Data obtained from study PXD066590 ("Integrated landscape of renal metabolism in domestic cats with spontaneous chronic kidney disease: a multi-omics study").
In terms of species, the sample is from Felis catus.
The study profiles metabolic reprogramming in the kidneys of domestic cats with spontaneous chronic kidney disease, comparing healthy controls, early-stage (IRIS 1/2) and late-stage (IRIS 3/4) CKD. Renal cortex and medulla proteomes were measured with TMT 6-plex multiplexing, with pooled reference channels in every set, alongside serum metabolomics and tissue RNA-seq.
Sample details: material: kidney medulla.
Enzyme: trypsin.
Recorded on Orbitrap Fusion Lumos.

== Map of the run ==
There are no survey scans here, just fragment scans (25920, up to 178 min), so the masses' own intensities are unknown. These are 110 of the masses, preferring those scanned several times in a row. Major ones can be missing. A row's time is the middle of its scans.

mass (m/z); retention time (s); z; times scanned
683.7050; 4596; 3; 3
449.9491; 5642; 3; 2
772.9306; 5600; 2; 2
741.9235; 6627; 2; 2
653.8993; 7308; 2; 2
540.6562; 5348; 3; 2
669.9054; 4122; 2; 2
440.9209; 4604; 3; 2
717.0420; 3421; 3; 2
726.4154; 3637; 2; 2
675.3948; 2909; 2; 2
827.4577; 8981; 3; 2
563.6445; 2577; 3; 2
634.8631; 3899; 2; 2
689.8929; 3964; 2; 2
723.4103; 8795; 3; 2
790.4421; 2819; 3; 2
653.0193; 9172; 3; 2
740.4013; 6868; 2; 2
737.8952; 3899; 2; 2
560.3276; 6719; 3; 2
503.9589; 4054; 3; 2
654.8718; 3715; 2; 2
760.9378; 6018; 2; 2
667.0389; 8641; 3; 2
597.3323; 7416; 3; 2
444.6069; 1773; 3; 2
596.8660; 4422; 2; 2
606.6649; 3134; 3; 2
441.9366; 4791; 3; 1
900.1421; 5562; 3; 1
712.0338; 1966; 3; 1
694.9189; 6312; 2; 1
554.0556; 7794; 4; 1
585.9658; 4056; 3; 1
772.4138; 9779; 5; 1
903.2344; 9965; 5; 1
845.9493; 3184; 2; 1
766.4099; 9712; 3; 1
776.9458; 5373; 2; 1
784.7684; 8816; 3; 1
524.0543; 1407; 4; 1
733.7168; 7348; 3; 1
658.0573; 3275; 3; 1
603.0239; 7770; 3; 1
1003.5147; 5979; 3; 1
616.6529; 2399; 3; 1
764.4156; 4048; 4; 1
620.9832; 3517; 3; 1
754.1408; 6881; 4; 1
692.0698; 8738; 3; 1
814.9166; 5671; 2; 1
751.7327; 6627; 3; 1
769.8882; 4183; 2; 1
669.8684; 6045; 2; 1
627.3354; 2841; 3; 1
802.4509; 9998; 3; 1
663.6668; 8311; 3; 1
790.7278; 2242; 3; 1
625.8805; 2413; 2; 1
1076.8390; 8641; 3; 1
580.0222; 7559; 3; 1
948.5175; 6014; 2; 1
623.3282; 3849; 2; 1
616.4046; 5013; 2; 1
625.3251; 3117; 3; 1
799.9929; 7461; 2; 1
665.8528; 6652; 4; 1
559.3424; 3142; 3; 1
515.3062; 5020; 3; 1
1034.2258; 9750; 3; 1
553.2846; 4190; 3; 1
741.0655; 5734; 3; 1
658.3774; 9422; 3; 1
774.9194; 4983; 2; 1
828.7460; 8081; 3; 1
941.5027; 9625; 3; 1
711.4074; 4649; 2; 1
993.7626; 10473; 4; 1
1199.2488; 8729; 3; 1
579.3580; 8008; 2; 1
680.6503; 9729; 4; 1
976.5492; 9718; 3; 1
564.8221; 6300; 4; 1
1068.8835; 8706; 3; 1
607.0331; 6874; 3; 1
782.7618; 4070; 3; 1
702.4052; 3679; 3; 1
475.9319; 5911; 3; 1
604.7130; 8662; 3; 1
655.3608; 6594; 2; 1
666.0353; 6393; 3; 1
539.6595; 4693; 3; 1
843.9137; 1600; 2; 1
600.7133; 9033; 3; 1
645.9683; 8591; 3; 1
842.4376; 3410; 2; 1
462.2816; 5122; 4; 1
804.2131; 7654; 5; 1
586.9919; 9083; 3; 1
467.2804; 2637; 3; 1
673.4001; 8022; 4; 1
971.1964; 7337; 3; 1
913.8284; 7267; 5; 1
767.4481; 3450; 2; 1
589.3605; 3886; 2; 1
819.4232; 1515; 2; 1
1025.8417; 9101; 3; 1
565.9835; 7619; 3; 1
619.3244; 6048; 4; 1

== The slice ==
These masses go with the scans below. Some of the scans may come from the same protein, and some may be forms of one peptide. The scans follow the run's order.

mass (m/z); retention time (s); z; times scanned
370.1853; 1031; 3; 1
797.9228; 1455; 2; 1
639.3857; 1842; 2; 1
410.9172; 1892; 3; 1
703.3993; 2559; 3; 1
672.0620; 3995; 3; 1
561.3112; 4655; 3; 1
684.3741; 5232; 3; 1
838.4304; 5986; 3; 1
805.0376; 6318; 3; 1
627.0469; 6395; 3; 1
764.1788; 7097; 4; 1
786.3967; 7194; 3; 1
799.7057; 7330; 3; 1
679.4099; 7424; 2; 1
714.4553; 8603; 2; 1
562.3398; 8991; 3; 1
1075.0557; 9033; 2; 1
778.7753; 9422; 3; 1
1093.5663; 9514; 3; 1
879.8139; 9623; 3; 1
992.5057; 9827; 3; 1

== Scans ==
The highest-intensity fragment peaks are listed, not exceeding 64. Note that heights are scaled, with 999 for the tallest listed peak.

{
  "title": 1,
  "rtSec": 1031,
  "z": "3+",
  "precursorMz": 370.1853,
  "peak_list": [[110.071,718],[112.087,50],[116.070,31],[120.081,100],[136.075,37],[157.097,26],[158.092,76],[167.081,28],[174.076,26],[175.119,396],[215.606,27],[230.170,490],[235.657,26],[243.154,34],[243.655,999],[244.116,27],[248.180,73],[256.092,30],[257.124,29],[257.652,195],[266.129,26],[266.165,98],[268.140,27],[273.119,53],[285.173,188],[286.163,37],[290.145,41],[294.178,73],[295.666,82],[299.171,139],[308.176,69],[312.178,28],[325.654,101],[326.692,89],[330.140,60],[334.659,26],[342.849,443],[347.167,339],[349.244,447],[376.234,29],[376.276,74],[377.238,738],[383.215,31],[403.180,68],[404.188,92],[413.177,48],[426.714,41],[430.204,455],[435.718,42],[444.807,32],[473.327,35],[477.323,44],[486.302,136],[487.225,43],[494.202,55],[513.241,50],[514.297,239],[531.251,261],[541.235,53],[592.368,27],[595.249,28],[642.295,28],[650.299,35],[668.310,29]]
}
Best hit: (tmt)-FHTM(ox)GDR
Confidence: near certain
Identified fragments: {"110.07": "imm. H", "112.09": "imm. R-NH3", "120.08": "imm. F", "158.09": "y1-NH3", "175.12": "y1", "230.17": "cleaved tag", "257.65": "b2 2+", "273.12": "y2-NH3", "290.15": "y2", "299.17": "b3-H2O 2+", "308.18": "b3 2+", "330.14": "y3-NH3", "347.17": "y3", "349.24": "a1", "377.24": "b1", "430.20": "y4-CH4SO", "486.30": "a2", "494.20": "y4", "514.30": "b2", "531.25": "y5-CH4SO", "595.25": "y5", "668.31": "y6-CH4SO"}

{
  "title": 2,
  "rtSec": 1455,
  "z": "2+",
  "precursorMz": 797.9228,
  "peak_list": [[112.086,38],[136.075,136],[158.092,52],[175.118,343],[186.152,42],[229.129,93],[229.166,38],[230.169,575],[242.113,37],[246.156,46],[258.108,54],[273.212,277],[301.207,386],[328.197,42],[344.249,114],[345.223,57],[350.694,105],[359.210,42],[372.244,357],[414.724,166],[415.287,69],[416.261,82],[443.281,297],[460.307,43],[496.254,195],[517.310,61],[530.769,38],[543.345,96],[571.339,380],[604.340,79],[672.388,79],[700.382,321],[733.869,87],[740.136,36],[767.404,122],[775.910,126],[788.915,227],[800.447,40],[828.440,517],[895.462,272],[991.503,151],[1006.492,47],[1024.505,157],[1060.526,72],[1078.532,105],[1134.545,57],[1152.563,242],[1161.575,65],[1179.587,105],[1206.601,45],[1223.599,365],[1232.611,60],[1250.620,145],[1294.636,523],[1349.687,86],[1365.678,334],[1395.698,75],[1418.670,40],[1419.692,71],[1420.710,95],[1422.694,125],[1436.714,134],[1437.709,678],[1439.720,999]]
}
Best hit: (tmt)-AAAQEQYSTAVAR
Confidence: near certain
Identified fragments: {"112.09": "imm. R-NH3", "136.08": "imm. Y", "158.09": "y1-NH3", "175.12": "y1", "229.13": "y2-NH3", "230.17": "cleaved tag", "246.16": "y2", "258.11": "int(QE)", "273.21": "a1", "301.21": "b1", "328.20": "y3-NH3", "344.25": "a2", "345.22": "y3", "372.24": "b2", "415.29": "a3", "416.26": "y4", "443.28": "b3", "517.31": "y5", "543.35": "a4", "571.34": "b4", "604.34": "y6", "672.39": "a5", "700.38": "b5", "767.40": "y7", "788.92": "precursor-H2O 2+", "800.45": "a6", "828.44": "b6", "895.46": "y8", "991.50": "b7", "1006.49": "y9-H2O", "1024.51": "y9", "1060.53": "b8-H2O", "1078.53": "b8", "1134.55": "y10-H2O", "1152.56": "y10", "1161.58": "b9-H2O", "1179.59": "b9", "1223.60": "y11", "1232.61": "b10-H2O", "1250.62": "b10", "1294.64": "y12", "1349.69": "b11"}

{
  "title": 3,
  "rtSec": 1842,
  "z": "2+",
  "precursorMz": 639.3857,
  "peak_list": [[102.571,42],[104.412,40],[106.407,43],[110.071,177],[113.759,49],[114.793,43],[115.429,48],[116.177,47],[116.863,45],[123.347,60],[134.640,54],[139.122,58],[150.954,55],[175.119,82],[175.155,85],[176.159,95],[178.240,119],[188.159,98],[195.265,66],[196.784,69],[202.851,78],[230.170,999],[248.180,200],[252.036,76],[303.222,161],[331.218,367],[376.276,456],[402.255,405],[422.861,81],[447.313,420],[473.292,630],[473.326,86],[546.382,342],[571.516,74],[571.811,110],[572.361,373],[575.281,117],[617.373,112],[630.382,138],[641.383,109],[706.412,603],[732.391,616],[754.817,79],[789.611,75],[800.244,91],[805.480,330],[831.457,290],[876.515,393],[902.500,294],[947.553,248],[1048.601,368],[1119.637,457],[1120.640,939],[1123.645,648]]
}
Best hit: (tmt)-TAAVC(cam)VAK(tmt)
Confidence: near certain
Identified fragments: {"230.17": "cleaved tag", "303.22": "a1", "331.22": "b1", "376.28": "y1", "402.26": "b2", "447.31": "y2", "473.29": "b3", "546.38": "y3", "572.36": "b4", "630.38": "precursor-H2O 2+", "706.41": "y4", "732.39": "b5", "805.48": "y5", "831.46": "b6", "876.52": "y6", "902.50": "b7", "947.55": "y7"}

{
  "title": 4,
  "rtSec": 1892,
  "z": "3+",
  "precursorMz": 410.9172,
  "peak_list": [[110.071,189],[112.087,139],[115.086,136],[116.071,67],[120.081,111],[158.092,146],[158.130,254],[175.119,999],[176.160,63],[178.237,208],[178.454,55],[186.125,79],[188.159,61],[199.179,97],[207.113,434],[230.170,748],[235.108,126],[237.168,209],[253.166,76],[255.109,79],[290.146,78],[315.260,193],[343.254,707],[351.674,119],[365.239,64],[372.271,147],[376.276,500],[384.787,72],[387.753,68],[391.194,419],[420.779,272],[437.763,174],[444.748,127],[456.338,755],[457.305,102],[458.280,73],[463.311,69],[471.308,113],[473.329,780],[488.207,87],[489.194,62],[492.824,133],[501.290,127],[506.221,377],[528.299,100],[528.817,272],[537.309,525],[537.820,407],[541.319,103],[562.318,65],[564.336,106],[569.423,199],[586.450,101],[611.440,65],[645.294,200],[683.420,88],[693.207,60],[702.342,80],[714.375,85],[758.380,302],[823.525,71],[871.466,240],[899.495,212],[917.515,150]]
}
Best hit: (tmt)-LLLRDTDR
Confidence: near certain
Identified fragments: {"112.09": "imm. R-NH3", "158.09": "y1-NH3", "175.12": "y1", "230.17": "cleaved tag", "290.15": "y2", "315.26": "a1", "343.25": "b1", "391.19": "y3", "420.78": "b5 2+", "444.75": "y7 2+", "456.34": "b2", "471.31": "b6 2+", "488.21": "y4-H2O", "489.19": "y4-NH3", "506.22": "y4", "528.82": "b7 2+", "569.42": "b3", "645.29": "y5-NH3", "758.38": "y6-NH3", "823.53": "b5-NH3", "871.47": "y7-NH3"}

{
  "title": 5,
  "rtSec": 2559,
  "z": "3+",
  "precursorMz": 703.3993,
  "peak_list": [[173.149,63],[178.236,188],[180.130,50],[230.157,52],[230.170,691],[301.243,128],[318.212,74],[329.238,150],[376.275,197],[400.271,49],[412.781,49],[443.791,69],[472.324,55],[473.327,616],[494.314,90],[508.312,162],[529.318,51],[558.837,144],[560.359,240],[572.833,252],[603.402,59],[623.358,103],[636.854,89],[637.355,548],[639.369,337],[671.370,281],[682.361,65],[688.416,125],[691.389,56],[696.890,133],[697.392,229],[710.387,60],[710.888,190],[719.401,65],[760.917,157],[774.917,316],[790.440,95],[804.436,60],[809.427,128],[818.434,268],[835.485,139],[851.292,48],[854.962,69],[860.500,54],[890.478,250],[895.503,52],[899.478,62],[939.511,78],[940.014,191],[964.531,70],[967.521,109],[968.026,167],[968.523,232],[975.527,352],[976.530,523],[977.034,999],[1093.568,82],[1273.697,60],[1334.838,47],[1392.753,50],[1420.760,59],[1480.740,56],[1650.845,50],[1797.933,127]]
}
Best hit: (tmt)-VAEK(tmt)EEEFQSPK(tmt)
Confidence: near certain
Identified fragments: {"180.13": "y1-NH3 2+", "230.17": "cleaved tag", "301.24": "a1", "329.24": "b1", "376.28": "y1", "400.27": "b2", "443.79": "b4 2+", "473.33": "y2", "508.31": "b5 2+", "529.32": "b3", "560.36": "y3", "572.83": "b6 2+", "637.36": "b7 2+", "688.42": "y4", "697.39": "precursor-H2O 3+", "710.89": "b8 2+", "774.92": "b9 2+", "790.44": "y9 2+", "809.43": "b10-H2O 2+", "818.43": "b10 2+", "835.49": "y5", "854.96": "y10 2+", "890.48": "y11 2+", "964.53": "y6", "1093.57": "y7", "1273.70": "b7", "1420.76": "b8"}

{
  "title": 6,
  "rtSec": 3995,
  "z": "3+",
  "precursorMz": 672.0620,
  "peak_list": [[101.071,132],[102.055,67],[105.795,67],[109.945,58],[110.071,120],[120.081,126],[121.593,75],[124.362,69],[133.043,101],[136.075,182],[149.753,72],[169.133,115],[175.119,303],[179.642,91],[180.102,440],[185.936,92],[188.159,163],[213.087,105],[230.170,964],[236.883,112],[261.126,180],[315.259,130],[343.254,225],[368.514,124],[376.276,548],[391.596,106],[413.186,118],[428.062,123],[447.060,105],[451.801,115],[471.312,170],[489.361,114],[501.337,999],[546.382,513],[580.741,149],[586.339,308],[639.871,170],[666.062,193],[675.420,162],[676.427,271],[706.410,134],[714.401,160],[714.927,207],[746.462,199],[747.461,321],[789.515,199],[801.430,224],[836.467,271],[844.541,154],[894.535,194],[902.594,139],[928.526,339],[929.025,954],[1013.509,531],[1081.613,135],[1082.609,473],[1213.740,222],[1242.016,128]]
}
Best hit: (tmt)-LQDQSPDVLSAK(tmt)VR
Confidence: near certain
Identified fragments: {"101.07": "imm. Q", "175.12": "y1", "230.17": "cleaved tag", "315.26": "a1", "343.25": "b1", "451.80": "y6 2+", "471.31": "b2", "501.34": "y7 2+", "586.34": "b3", "666.06": "precursor-H2O 3+", "706.41": "y11-NH3 2+", "714.40": "b4", "714.93": "y11 2+", "789.52": "y5", "801.43": "b5", "836.47": "y13 2+", "902.59": "y6", "1013.51": "b7", "1213.74": "y9"}

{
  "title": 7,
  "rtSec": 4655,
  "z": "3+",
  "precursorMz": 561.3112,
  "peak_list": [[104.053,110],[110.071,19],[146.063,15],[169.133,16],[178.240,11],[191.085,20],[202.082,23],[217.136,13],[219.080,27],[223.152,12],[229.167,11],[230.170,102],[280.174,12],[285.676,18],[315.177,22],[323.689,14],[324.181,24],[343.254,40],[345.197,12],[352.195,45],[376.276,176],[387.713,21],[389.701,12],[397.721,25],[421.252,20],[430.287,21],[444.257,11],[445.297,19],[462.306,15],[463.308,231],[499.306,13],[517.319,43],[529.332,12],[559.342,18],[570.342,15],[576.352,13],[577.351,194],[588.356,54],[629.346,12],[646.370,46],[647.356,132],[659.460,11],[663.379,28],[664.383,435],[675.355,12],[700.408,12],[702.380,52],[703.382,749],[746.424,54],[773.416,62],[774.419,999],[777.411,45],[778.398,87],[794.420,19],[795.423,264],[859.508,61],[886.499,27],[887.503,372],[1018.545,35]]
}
Best hit: (tmt)-LSSADAIMSNSK(tmt)
Confidence: near certain
Identified fragments: {"104.05": "imm. M", "191.09": "int(MS-CO)", "202.08": "int(SN)", "219.08": "int(MS)", "223.15": "y2-H2O 2+", "230.17": "cleaved tag", "280.17": "y3-H2O 2+", "323.69": "y4-H2O 2+", "324.18": "y4-NH3 2+", "343.25": "b1", "376.28": "y1", "389.70": "y5-NH3 2+", "430.29": "b2", "445.30": "y2-H2O", "463.31": "y2", "499.31": "b3-H2O", "517.32": "b3", "559.34": "y3-H2O", "570.34": "b4-H2O", "577.35": "y3", "588.36": "b4", "646.37": "y4-H2O", "647.36": "y4-NH3", "664.38": "y4", "703.38": "b5", "746.42": "a6", "774.42": "b6", "777.41": "y5-H2O", "778.40": "y5-NH3", "795.42": "y5", "859.51": "a7", "887.50": "b7", "1018.55": "b8"}

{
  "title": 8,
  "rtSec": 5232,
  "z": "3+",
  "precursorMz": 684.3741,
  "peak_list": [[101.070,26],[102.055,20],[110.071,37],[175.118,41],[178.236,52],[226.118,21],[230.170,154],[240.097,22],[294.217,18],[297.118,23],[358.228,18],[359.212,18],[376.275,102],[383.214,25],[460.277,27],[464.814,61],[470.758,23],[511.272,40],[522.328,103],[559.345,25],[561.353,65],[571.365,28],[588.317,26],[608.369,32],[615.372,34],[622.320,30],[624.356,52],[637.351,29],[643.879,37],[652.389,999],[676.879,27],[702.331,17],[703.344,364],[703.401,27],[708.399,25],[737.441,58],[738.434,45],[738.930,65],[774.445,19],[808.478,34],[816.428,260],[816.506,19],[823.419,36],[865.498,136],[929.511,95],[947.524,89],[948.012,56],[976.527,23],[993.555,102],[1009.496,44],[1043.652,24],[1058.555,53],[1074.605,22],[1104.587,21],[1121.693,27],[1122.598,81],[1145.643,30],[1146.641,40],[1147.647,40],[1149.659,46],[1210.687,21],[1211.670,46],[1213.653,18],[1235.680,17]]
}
Best hit: (tmt)-ETQDLIEQGALLQAHR
Confidence: near certain
Identified fragments: {"101.07": "imm. Q", "102.06": "imm. E", "110.07": "imm. H", "175.12": "y1", "230.17": "cleaved tag", "359.21": "b1", "383.21": "y3", "511.27": "y4", "588.32": "b3", "624.36": "y5", "703.34": "b4", "737.44": "y6", "808.48": "y7", "816.43": "b5", "865.50": "y8", "929.51": "b6", "976.53": "y9-NH3", "993.56": "y9", "1058.56": "b7", "1104.59": "y10-H2O", "1122.60": "y10", "1235.68": "y11"}

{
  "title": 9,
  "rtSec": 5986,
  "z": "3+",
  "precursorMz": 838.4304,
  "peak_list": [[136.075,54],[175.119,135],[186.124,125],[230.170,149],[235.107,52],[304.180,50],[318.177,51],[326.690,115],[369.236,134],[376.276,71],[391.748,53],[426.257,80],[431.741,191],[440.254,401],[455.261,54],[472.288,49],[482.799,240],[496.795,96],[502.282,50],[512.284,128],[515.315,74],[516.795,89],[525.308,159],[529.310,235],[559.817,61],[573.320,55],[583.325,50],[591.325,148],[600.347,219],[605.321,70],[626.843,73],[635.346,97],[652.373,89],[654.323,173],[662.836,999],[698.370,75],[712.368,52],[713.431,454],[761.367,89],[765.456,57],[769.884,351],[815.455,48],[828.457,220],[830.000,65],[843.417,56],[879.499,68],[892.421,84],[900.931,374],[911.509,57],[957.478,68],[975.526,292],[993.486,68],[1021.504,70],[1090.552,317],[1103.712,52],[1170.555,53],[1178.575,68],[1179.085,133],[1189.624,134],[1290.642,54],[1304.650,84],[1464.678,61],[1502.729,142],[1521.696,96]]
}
Best hit: (tmt)-REHINLGC(cam)DVDFDIAGPSIR
Confidence: near certain
Identified fragments: {"175.12": "y1", "230.17": "cleaved tag", "318.18": "b3-NH3 2+", "326.69": "b3 2+", "431.74": "b5-NH3 2+", "440.25": "b5 2+", "455.26": "y4-NH3", "472.29": "y4", "496.80": "b6 2+", "512.28": "y5-NH3", "515.32": "b2", "516.80": "b7-NH3 2+", "525.31": "b7 2+", "529.31": "y5", "583.33": "y6-NH3", "600.35": "y6", "605.32": "b8 2+", "635.35": "b3-NH3", "652.37": "b3", "654.32": "b9-NH3 2+", "662.84": "b9 2+", "712.37": "b10 2+", "713.43": "y7", "765.46": "b4", "769.88": "b11 2+", "828.46": "y8", "843.42": "b12 2+", "879.50": "b5", "892.42": "b13-NH3 2+", "900.93": "b13 2+", "957.48": "b14 2+", "975.53": "y9", "1021.50": "b16 2+", "1090.55": "y10", "1189.62": "y11", "1304.65": "y12", "1464.68": "y13", "1521.70": "y14"}

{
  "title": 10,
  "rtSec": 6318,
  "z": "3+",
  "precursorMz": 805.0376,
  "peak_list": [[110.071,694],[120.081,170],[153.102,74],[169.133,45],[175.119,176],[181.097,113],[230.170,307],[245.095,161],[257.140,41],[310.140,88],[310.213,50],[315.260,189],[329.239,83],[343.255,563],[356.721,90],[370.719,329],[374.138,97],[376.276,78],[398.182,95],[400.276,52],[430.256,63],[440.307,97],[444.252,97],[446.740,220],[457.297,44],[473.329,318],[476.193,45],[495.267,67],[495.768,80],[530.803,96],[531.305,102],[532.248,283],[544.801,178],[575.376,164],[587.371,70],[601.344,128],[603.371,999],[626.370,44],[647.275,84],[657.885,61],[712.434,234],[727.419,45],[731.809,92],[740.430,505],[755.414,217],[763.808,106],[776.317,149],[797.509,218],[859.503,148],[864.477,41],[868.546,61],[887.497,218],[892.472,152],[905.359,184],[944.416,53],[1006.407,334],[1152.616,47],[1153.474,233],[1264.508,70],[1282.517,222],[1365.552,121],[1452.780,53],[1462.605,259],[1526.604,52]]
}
Best hit: (tmt)-IPYHFPM(ox)EFTEEDNQDR
Confidence: near certain
Identified fragments: {"110.07": "imm. H", "120.08": "imm. F", "175.12": "y1", "230.17": "cleaved tag", "245.10": "int(PM(ox))", "315.26": "a1", "343.26": "b1", "370.72": "b4 2+", "374.14": "int(PM(ox)E)", "398.18": "int(PYH)", "440.31": "b2", "444.25": "b5 2+", "532.25": "y4", "575.38": "a3", "603.37": "b3", "647.28": "y5", "712.43": "a4", "731.81": "y12-CH4SO 2+", "740.43": "b4", "763.81": "y12 2+", "776.32": "y6", "859.50": "a5", "887.50": "b5", "905.36": "y7", "1006.41": "y8", "1153.47": "y9", "1264.51": "y10-H2O", "1282.52": "y10", "1365.55": "y11-CH4SO", "1462.61": "y12-CH4SO", "1526.60": "y12"}

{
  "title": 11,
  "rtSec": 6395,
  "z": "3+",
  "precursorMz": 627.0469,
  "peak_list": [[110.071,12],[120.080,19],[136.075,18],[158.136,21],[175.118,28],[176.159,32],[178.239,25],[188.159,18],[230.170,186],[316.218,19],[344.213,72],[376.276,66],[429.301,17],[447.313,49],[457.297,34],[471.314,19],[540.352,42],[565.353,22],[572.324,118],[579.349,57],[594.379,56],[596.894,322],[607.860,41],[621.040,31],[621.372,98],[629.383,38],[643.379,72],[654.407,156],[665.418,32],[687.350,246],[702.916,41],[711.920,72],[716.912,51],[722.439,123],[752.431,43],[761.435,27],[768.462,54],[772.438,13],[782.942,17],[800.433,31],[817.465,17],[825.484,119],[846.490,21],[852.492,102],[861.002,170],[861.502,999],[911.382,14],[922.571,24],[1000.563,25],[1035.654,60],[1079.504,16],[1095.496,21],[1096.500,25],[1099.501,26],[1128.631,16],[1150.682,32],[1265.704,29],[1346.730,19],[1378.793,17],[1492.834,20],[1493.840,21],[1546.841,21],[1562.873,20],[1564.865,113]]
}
Best hit: (tmt)-NIDDLK(tmt)GAFAK(tmt)
Confidence: near certain
Identified fragments: {"120.08": "imm. F", "230.17": "cleaved tag", "316.22": "a1", "344.21": "b1", "376.28": "y1", "429.30": "a2", "447.31": "y2", "457.30": "b2", "540.35": "y6 2+", "572.32": "b3", "579.35": "b6 2+", "594.38": "y3", "596.89": "y7 2+", "607.86": "b7 2+", "621.04": "precursor-H2O 3+", "621.37": "precursor-NH3 3+", "643.38": "b8 2+", "654.41": "y8 2+", "665.42": "y4", "687.35": "b4", "702.92": "y9-H2O 2+", "711.92": "y9 2+", "716.91": "b9 2+", "722.44": "y5", "752.43": "b10 2+", "768.46": "y10 2+", "772.44": "a5", "800.43": "b5"}

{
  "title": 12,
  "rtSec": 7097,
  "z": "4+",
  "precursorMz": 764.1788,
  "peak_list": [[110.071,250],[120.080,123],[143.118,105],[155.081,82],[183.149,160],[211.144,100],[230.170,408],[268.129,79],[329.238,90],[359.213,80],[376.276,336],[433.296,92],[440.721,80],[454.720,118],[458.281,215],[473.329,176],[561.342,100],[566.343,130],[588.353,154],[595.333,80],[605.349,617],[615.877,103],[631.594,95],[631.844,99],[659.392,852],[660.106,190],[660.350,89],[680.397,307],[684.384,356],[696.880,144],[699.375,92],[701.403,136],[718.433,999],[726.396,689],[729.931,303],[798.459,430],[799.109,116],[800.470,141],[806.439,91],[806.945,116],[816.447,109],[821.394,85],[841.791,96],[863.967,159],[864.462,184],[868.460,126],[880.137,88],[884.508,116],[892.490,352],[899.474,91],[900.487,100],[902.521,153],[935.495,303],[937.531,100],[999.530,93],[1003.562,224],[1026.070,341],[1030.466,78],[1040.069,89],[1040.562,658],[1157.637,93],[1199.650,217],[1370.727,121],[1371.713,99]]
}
Best hit: (tmt)-EVFLPSTPGLGMHVEVK(tmt)DPEGK(tmt)
Confidence: near certain
Identified fragments: {"110.07": "imm. H", "120.08": "imm. F", "155.08": "int(PG)", "183.15": "int(LP-CO)", "211.14": "int(LP)", "230.17": "cleaved tag", "359.21": "b1", "376.28": "y1", "433.30": "y2", "458.28": "b2", "566.34": "y6 2+", "595.33": "y12 3+", "605.35": "b3", "615.88": "y7 2+", "659.39": "y4", "680.40": "y8 2+", "684.38": "y15 3+", "701.40": "int(EVK(tmt)D)", "718.43": "b4", "729.93": "y9 2+", "798.46": "y10 2+", "799.11": "b18 3+", "884.51": "b6-H2O", "892.49": "y12 2+", "902.52": "b6", "1003.56": "b7", "1026.07": "y15 2+", "1157.64": "b9"}

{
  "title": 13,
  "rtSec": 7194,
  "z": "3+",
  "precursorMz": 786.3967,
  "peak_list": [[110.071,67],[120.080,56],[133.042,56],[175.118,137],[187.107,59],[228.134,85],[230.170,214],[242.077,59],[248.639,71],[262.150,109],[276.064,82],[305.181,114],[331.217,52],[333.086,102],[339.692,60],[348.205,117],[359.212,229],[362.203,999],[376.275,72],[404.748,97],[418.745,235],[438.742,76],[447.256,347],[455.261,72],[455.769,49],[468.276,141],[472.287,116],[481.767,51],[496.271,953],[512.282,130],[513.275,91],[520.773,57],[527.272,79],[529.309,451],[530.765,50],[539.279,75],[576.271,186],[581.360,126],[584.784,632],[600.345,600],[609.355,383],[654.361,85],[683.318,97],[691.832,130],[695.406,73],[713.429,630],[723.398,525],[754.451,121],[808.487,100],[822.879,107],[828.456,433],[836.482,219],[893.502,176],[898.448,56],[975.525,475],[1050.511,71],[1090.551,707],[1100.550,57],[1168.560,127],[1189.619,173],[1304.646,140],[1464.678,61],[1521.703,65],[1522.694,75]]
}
Relative to scan 9, the neutral mass is about 156.10 Da lighter. Shared peaks include scan 9's y7, y8, y9, y10, y11, y12, y13 and y14. Shifted by that mass, divided by the ion's charge: that scan's b2 to 359.21 (b1 here), b3 to 496.27 (b2 here), b3 2+ to 248.64 (b2 2+ here), b4 to 609.36 (b3 here), b5 to 723.40 (b4 here).
Best hit: (tmt)-EHINLGC(cam)DVDFDIAGPSIR
Confidence: near certain
Identified fragments: {"110.07": "imm. H", "120.08": "imm. F", "133.04": "imm. C(cam)", "175.12": "y1", "228.13": "y4-NH3 2+", "230.17": "cleaved tag", "248.64": "b2 2+", "276.06": "int(C(cam)D)", "305.18": "b3 2+", "331.22": "a1", "333.09": "int(GC(cam)D)", "359.21": "b1", "362.20": "b4 2+", "418.75": "b5 2+", "438.74": "b6-NH3 2+", "447.26": "b6 2+", "455.26": "y4-NH3", "468.28": "a2", "472.29": "y4", "496.27": "b2", "512.28": "y5-NH3", "527.27": "b7 2+", "529.31": "y5", "576.27": "b8-NH3 2+", "581.36": "a3", "584.78": "b8 2+", "600.35": "y6", "609.36": "b3", "683.32": "b10-NH3 2+", "691.83": "b10 2+", "695.41": "a4", "713.43": "y7", "723.40": "b4", "808.49": "a5", "822.88": "b12 2+", "828.46": "y8", "836.48": "b5", "893.50": "b6", "975.53": "y9", "1090.55": "y10", "1168.56": "b8", "1189.62": "y11", "1304.65": "y12", "1464.68": "y13", "1521.70": "y14", "1522.69": "y14 iso1"}

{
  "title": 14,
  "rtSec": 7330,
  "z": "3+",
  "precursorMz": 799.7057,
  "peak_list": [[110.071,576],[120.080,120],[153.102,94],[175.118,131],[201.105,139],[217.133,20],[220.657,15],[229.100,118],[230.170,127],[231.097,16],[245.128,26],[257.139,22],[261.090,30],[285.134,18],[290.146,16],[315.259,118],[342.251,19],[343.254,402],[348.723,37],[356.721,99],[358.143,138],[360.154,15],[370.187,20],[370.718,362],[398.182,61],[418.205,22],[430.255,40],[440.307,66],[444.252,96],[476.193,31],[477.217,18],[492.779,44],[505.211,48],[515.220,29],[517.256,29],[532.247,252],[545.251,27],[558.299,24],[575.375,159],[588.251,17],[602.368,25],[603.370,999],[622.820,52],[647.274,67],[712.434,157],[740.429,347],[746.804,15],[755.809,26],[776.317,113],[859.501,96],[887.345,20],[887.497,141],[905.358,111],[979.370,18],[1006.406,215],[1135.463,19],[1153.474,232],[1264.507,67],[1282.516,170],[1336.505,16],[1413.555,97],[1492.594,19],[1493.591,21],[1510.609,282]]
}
Compared with scan 10, this peptide measures about 16.00 Da lighter. Shared peaks include scan 10's y1, y4, y5, y6, y7, y8, y9 and y10. Shifted by that mass, divided by the ion's charge: that scan's y12 to 1510.61, y12 2+ to 755.81.
Best hit: (tmt)-IPYHFPMEFTEEDNQDR
Confidence: near certain
Identified fragments: {"110.07": "imm. H", "120.08": "imm. F", "175.12": "y1", "201.11": "int(PM-CO)", "217.13": "int(FP-CO)", "229.10": "int(PM)", "230.17": "cleaved tag", "231.10": "int(TE)", "245.13": "int(FP)", "257.14": "int(HF-CO)", "261.09": "int(ME)", "285.13": "int(HF)", "290.15": "y2", "315.26": "a1", "343.25": "b1", "358.14": "int(PME)", "370.72": "b4 2+", "398.18": "int(PYH)", "418.21": "y3", "440.31": "b2", "444.25": "b5 2+", "492.78": "b6 2+", "505.21": "int(FPME)", "515.22": "y4-NH3", "532.25": "y4", "545.25": "int(PYHF)", "558.30": "b7 2+", "575.38": "a3", "603.37": "b3", "622.82": "b8 2+", "647.27": "y5", "712.43": "a4", "740.43": "b4", "746.80": "y12-H2O 2+", "755.81": "y12 2+", "776.32": "y6", "859.50": "a5", "887.35": "y7-H2O", "887.50": "b5", "905.36": "y7", "1006.41": "y8", "1135.46": "y9-H2O", "1153.47": "y9", "1264.51": "y10-H2O", "1282.52": "y10", "1413.56": "y11", "1492.59": "y12-H2O", "1493.59": "y12-NH3", "1510.61": "y12"}

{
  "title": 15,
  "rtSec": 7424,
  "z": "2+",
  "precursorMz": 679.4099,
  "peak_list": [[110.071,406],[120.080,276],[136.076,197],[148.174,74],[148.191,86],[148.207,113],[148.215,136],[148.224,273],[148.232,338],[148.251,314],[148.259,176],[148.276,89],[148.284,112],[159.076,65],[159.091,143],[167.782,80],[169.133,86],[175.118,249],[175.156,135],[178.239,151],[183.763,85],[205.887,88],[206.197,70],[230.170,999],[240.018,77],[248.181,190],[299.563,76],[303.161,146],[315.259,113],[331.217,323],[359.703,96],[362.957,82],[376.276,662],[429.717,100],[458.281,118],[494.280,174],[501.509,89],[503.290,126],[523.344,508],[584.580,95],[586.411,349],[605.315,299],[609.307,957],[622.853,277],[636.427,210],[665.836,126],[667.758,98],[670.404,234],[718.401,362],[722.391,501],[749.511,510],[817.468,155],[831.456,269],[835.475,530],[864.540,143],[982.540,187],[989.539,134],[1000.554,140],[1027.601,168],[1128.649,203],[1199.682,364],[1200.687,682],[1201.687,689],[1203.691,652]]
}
Best hit: (tmt)-TYDLLFK(tmt)
Confidence: near certain
Identified fragments: {"120.08": "imm. F", "136.08": "imm. Y", "230.17": "cleaved tag", "331.22": "b1", "376.28": "y1", "494.28": "b2", "523.34": "y2", "609.31": "b3", "636.43": "y3", "670.40": "precursor-H2O 2+", "722.39": "b4", "749.51": "y4", "817.47": "b5-H2O", "835.48": "b5", "864.54": "y5", "982.54": "b6", "1027.60": "y6"}

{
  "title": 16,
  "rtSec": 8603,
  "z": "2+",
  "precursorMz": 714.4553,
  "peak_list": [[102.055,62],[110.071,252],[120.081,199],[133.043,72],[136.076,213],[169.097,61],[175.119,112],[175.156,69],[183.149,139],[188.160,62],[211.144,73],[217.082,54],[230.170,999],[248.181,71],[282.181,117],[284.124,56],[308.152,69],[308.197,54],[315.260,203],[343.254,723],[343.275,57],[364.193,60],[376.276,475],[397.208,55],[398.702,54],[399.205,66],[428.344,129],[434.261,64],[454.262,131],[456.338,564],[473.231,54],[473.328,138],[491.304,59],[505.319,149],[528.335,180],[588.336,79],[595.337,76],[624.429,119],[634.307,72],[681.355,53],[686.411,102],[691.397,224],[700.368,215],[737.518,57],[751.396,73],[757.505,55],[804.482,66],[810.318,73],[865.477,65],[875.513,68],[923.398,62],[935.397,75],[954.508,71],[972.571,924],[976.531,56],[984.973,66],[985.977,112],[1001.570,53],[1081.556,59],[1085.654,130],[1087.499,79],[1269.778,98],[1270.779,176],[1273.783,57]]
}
Best hit: (tmt)-LIPALWEK(tmt)
Confidence: near certain
Identified fragments: {"102.06": "imm. E", "169.10": "int(PA)", "183.15": "int(IP-CO)", "211.14": "int(IP)", "230.17": "cleaved tag", "282.18": "int(IPA)", "315.26": "a1", "343.25": "b1", "376.28": "y1", "428.34": "a2", "456.34": "b2", "505.32": "y2", "624.43": "b4", "691.40": "y3", "737.52": "b5", "804.48": "y4", "875.51": "y5", "972.57": "y6", "1085.65": "y7"}

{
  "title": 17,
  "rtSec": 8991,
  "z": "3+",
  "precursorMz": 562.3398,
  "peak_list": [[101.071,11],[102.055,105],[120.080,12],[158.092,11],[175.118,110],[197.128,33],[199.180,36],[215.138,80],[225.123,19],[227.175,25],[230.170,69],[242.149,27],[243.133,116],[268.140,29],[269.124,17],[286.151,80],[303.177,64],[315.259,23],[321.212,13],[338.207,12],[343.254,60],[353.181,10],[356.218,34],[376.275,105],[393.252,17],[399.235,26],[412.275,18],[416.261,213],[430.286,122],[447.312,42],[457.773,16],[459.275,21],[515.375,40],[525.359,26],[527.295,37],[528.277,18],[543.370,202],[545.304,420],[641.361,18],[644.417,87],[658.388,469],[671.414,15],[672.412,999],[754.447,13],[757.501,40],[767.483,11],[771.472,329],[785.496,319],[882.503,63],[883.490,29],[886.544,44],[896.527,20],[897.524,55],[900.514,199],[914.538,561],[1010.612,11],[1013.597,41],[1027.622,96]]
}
Best hit: (tmt)-LSLEIELLELQR
Confidence: near certain
Identified fragments: {"101.07": "imm. Q", "102.06": "imm. E", "158.09": "y1-NH3", "175.12": "y1", "199.18": "int(LL-CO)", "215.14": "int(LE-CO)", "225.12": "int(LE-H2O)", "227.18": "int(LL)", "230.17": "cleaved tag", "242.15": "int(LQ)", "243.13": "int(LE)", "286.15": "y2-NH3", "303.18": "y2", "315.26": "a1", "338.21": "int(LEI-H2O)", "343.25": "b1", "356.22": "int(LEI)", "399.24": "y3-NH3", "412.28": "b2-H2O", "416.26": "y3", "430.29": "b2", "515.38": "a3", "525.36": "b3-H2O", "527.30": "y4-H2O", "528.28": "y4-NH3", "543.37": "b3", "545.30": "y4", "641.36": "y5-NH3", "644.42": "a4", "658.39": "y5", "672.41": "b4", "754.45": "y6-NH3", "757.50": "a5", "767.48": "b5-H2O", "771.47": "y6", "785.50": "b5", "882.50": "y7-H2O", "883.49": "y7-NH3", "886.54": "a6", "896.53": "b6-H2O", "900.51": "y7", "914.54": "b6", "1013.60": "y8", "1027.62": "b7"}

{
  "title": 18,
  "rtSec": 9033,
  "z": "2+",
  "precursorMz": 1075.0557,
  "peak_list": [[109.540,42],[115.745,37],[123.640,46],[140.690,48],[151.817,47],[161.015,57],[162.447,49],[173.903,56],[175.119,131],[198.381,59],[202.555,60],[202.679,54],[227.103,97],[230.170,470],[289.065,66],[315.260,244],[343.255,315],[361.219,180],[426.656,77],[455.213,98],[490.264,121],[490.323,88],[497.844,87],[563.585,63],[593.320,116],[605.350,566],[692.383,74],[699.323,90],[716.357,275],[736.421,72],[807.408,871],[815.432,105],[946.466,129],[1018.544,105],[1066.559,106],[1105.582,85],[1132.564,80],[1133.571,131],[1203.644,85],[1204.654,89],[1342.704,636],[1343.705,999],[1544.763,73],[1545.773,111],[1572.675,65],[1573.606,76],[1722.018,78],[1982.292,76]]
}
Best hit: (tmt)-LFDSDPISVMVPEEVSR
Confidence: near certain
Identified fragments: {"175.12": "y1", "227.10": "int(PE)", "230.17": "cleaved tag", "315.26": "a1", "343.26": "b1", "361.22": "y3", "455.21": "int(VPEE)", "490.26": "y4", "490.32": "b2", "605.35": "b3", "692.38": "b4", "716.36": "y6", "807.41": "b5", "815.43": "y7", "946.47": "y8", "1132.56": "y10", "1203.64": "b9", "1204.65": "b9 iso1", "1342.70": "y12", "1343.71": "y12 iso1", "1544.76": "y14", "1545.77": "y14 iso1"}

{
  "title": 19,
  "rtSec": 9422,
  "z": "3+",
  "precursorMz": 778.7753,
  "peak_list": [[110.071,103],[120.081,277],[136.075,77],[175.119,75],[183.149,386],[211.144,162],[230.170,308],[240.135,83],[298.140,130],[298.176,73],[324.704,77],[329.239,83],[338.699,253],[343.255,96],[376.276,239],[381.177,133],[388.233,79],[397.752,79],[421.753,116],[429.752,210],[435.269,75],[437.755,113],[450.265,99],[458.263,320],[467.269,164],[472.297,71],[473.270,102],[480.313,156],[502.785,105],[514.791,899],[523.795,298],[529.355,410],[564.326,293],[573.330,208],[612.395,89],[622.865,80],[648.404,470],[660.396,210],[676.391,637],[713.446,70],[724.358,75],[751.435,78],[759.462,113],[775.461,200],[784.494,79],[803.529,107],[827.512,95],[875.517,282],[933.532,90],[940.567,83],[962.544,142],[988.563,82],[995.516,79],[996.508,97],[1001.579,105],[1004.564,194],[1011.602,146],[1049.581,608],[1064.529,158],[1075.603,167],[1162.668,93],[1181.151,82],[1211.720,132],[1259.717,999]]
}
Best hit: (tmt)-VSLM(ox)VTGAAPISSPVLMFLR
Confidence: near certain
Identified fragments: {"120.08": "imm. F", "175.12": "y1", "230.17": "cleaved tag", "240.14": "int(AAP)", "298.18": "int(PIS)", "329.24": "b1", "429.75": "y7-NH3 2+", "435.27": "y3", "473.27": "y8-NH3 2+", "529.36": "b3", "612.40": "b4-CH4SO", "676.39": "b4", "775.46": "b5", "875.52": "y7", "933.53": "b7", "940.57": "b8-CH4SO", "962.54": "y8", "1004.56": "b8", "1011.60": "b9-CH4SO", "1049.58": "y9", "1075.60": "b9", "1162.67": "y10", "1259.72": "y11"}

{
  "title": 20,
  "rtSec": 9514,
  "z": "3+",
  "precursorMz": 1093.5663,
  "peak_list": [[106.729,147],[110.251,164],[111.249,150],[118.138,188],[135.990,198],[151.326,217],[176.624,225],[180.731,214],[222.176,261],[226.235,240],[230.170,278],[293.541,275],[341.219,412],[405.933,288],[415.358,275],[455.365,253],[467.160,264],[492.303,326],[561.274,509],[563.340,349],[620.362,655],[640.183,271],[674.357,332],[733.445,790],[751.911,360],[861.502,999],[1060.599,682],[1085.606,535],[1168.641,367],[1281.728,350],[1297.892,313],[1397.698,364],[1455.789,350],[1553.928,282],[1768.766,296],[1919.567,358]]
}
Best hit: (tmt)-YVAGIQAQGGTNINDAM(ox)LMAVQLLSNANR
Confidence: toss-up
Other possibilities: (tmt)-YVAGIQAQGGTNINDAMLM(ox)AVQLLSNANR (toss-up)
Localization is not certain.
Identified fragments under the best match: {"230.17": "cleaved tag", "341.22": "int(VQL)", "492.30": "b2", "561.27": "y5", "563.34": "b3", "620.36": "b4", "674.36": "y6", "733.45": "b5", "861.50": "b6", "1060.60": "b8", "1085.61": "y10"}

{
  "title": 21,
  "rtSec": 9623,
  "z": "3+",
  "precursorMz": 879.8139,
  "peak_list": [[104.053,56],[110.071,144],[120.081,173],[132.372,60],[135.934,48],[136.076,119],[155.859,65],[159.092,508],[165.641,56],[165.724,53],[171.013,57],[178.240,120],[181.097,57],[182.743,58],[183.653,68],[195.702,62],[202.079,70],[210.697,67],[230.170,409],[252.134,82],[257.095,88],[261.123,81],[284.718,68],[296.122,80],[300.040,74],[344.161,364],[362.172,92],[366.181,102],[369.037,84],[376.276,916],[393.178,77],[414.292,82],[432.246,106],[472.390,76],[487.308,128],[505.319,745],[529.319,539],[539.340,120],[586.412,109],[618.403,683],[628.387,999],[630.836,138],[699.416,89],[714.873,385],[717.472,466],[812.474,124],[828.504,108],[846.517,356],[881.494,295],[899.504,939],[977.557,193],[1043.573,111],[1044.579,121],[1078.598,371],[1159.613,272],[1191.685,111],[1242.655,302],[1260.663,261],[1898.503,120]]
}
Best hit: (tmt)-ALDVPSSPYTWLTMEVLEK(tmt)
Confidence: near certain
Identified fragments: {"104.05": "imm. M", "136.08": "imm. Y", "159.09": "imm. W", "230.17": "cleaved tag", "261.12": "int(PY)", "344.16": "int(PYT-H2O)", "362.17": "int(PYT)", "376.28": "y1", "414.29": "b2", "487.31": "y2-H2O", "505.32": "y2", "529.32": "b3", "618.40": "y3", "628.39": "b4", "717.47": "y4", "812.47": "b6", "828.50": "y5-H2O", "846.52": "y5", "881.49": "b7-H2O", "899.50": "b7", "977.56": "y6", "1078.60": "y7", "1159.61": "b9", "1191.69": "y8", "1242.66": "b10-H2O", "1260.66": "b10"}

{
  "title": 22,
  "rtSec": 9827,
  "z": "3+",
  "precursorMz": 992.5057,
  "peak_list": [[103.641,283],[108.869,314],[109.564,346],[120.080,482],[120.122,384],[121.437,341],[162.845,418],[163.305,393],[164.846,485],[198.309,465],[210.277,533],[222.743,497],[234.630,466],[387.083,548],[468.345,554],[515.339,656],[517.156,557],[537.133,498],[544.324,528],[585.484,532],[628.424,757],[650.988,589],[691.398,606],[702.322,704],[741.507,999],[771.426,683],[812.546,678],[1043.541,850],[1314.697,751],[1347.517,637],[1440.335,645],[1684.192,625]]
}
Best hit: (tmt)-TLALLAFDNPEESPFGDLLHMMQR with an M+1 precursor
Confidence: toss-up
Identified fragments: {"120.08": "imm. F", "515.34": "b3", "628.42": "b4", "702.32": "y5", "741.51": "b5", "812.55": "b6"}

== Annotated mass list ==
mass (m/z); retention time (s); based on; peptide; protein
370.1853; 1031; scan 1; (tmt)-FHTM(ox)GDR; ITIH4
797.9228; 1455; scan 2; (tmt)-AAAQEQYSTAVAR; ITIH4
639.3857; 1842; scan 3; (tmt)-TAAVC(cam)VAK(tmt); AP2B1
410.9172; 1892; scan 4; (tmt)-LLLRDTDR; ITIH4
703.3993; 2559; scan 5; (tmt)-VAEK(tmt)EEEFQSPK(tmt); ITIH4
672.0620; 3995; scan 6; (tmt)-LQDQSPDVLSAK(tmt)VR; ITIH4
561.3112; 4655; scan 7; (tmt)-LSSADAIMSNSK(tmt); a variant or close relative of HBB
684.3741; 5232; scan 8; (tmt)-ETQDLIEQGALLQAHR; EXOC3
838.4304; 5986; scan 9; (tmt)-REHINLGC(cam)DVDFDIAGPSIR; VDAC2
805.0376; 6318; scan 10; (tmt)-IPYHFPM(ox)EFTEEDNQDR; CLU
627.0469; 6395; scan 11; (tmt)-NIDDLK(tmt)GAFAK(tmt); HBB (or a close relative)
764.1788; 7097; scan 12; (tmt)-EVFLPSTPGLGMHVEVK(tmt)DPEGK(tmt); TMED4
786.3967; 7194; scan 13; (tmt)-EHINLGC(cam)DVDFDIAGPSIR; VDAC2
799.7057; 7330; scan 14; (tmt)-IPYHFPMEFTEEDNQDR; CLU
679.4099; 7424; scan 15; (tmt)-TYDLLFK(tmt); RAB10
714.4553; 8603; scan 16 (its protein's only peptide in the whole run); (tmt)-LIPALWEK(tmt); PGPEP1 (rests on one peptide)
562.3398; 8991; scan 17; (tmt)-LSLEIELLELQR; Sushi domain-containing protein (A0ABI7W889)
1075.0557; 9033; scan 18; (tmt)-LFDSDPISVMVPEEVSR; CLU
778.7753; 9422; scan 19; (tmt)-VSLM(ox)VTGAAPISSPVLMFLR; ACSL5
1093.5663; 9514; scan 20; (tmt)-YVAGIQAQGGTNINDAM(ox)LMAVQLLSNANR (site uncertain); ITIH4
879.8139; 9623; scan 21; (tmt)-ALDVPSSPYTWLTMEVLEK(tmt); SPTA1
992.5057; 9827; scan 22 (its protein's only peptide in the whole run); (tmt)-TLALLAFDNPEESPFGDLLHMMQR with an M+1 precursor (uncertain); GID8, if the peptide is right (rests on one peptide)

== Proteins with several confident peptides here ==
- Scans 1, 2, 4, 5, 6 and 20: 6 peptides of Inter-alpha-trypsin inhibitor heavy chain 4 (ITIH4, A0ABI7XZM6). These scans cover residues 154-166, 394-422, 551-564, 580-591, 681-687 and 917-924 of its 988 residues.
- Scans 7 and 11: 2 peptides of Hemoglobin subunit beta-A/B (HBB, P07412) or of its close relatives.
- Scans 9 and 13: 2 peptides of Non-selective voltage-gated ion channel VDAC1 (VDAC2, A0ABI8A0Q6). These scans cover residues 196-215 of its 359 residues.
- Scans 10, 14 and 18: 2 peptides of Clusterin (CLU, A0ABI7ZKA1). These scans cover residues 275-291 and 418-434 of its 458 residues.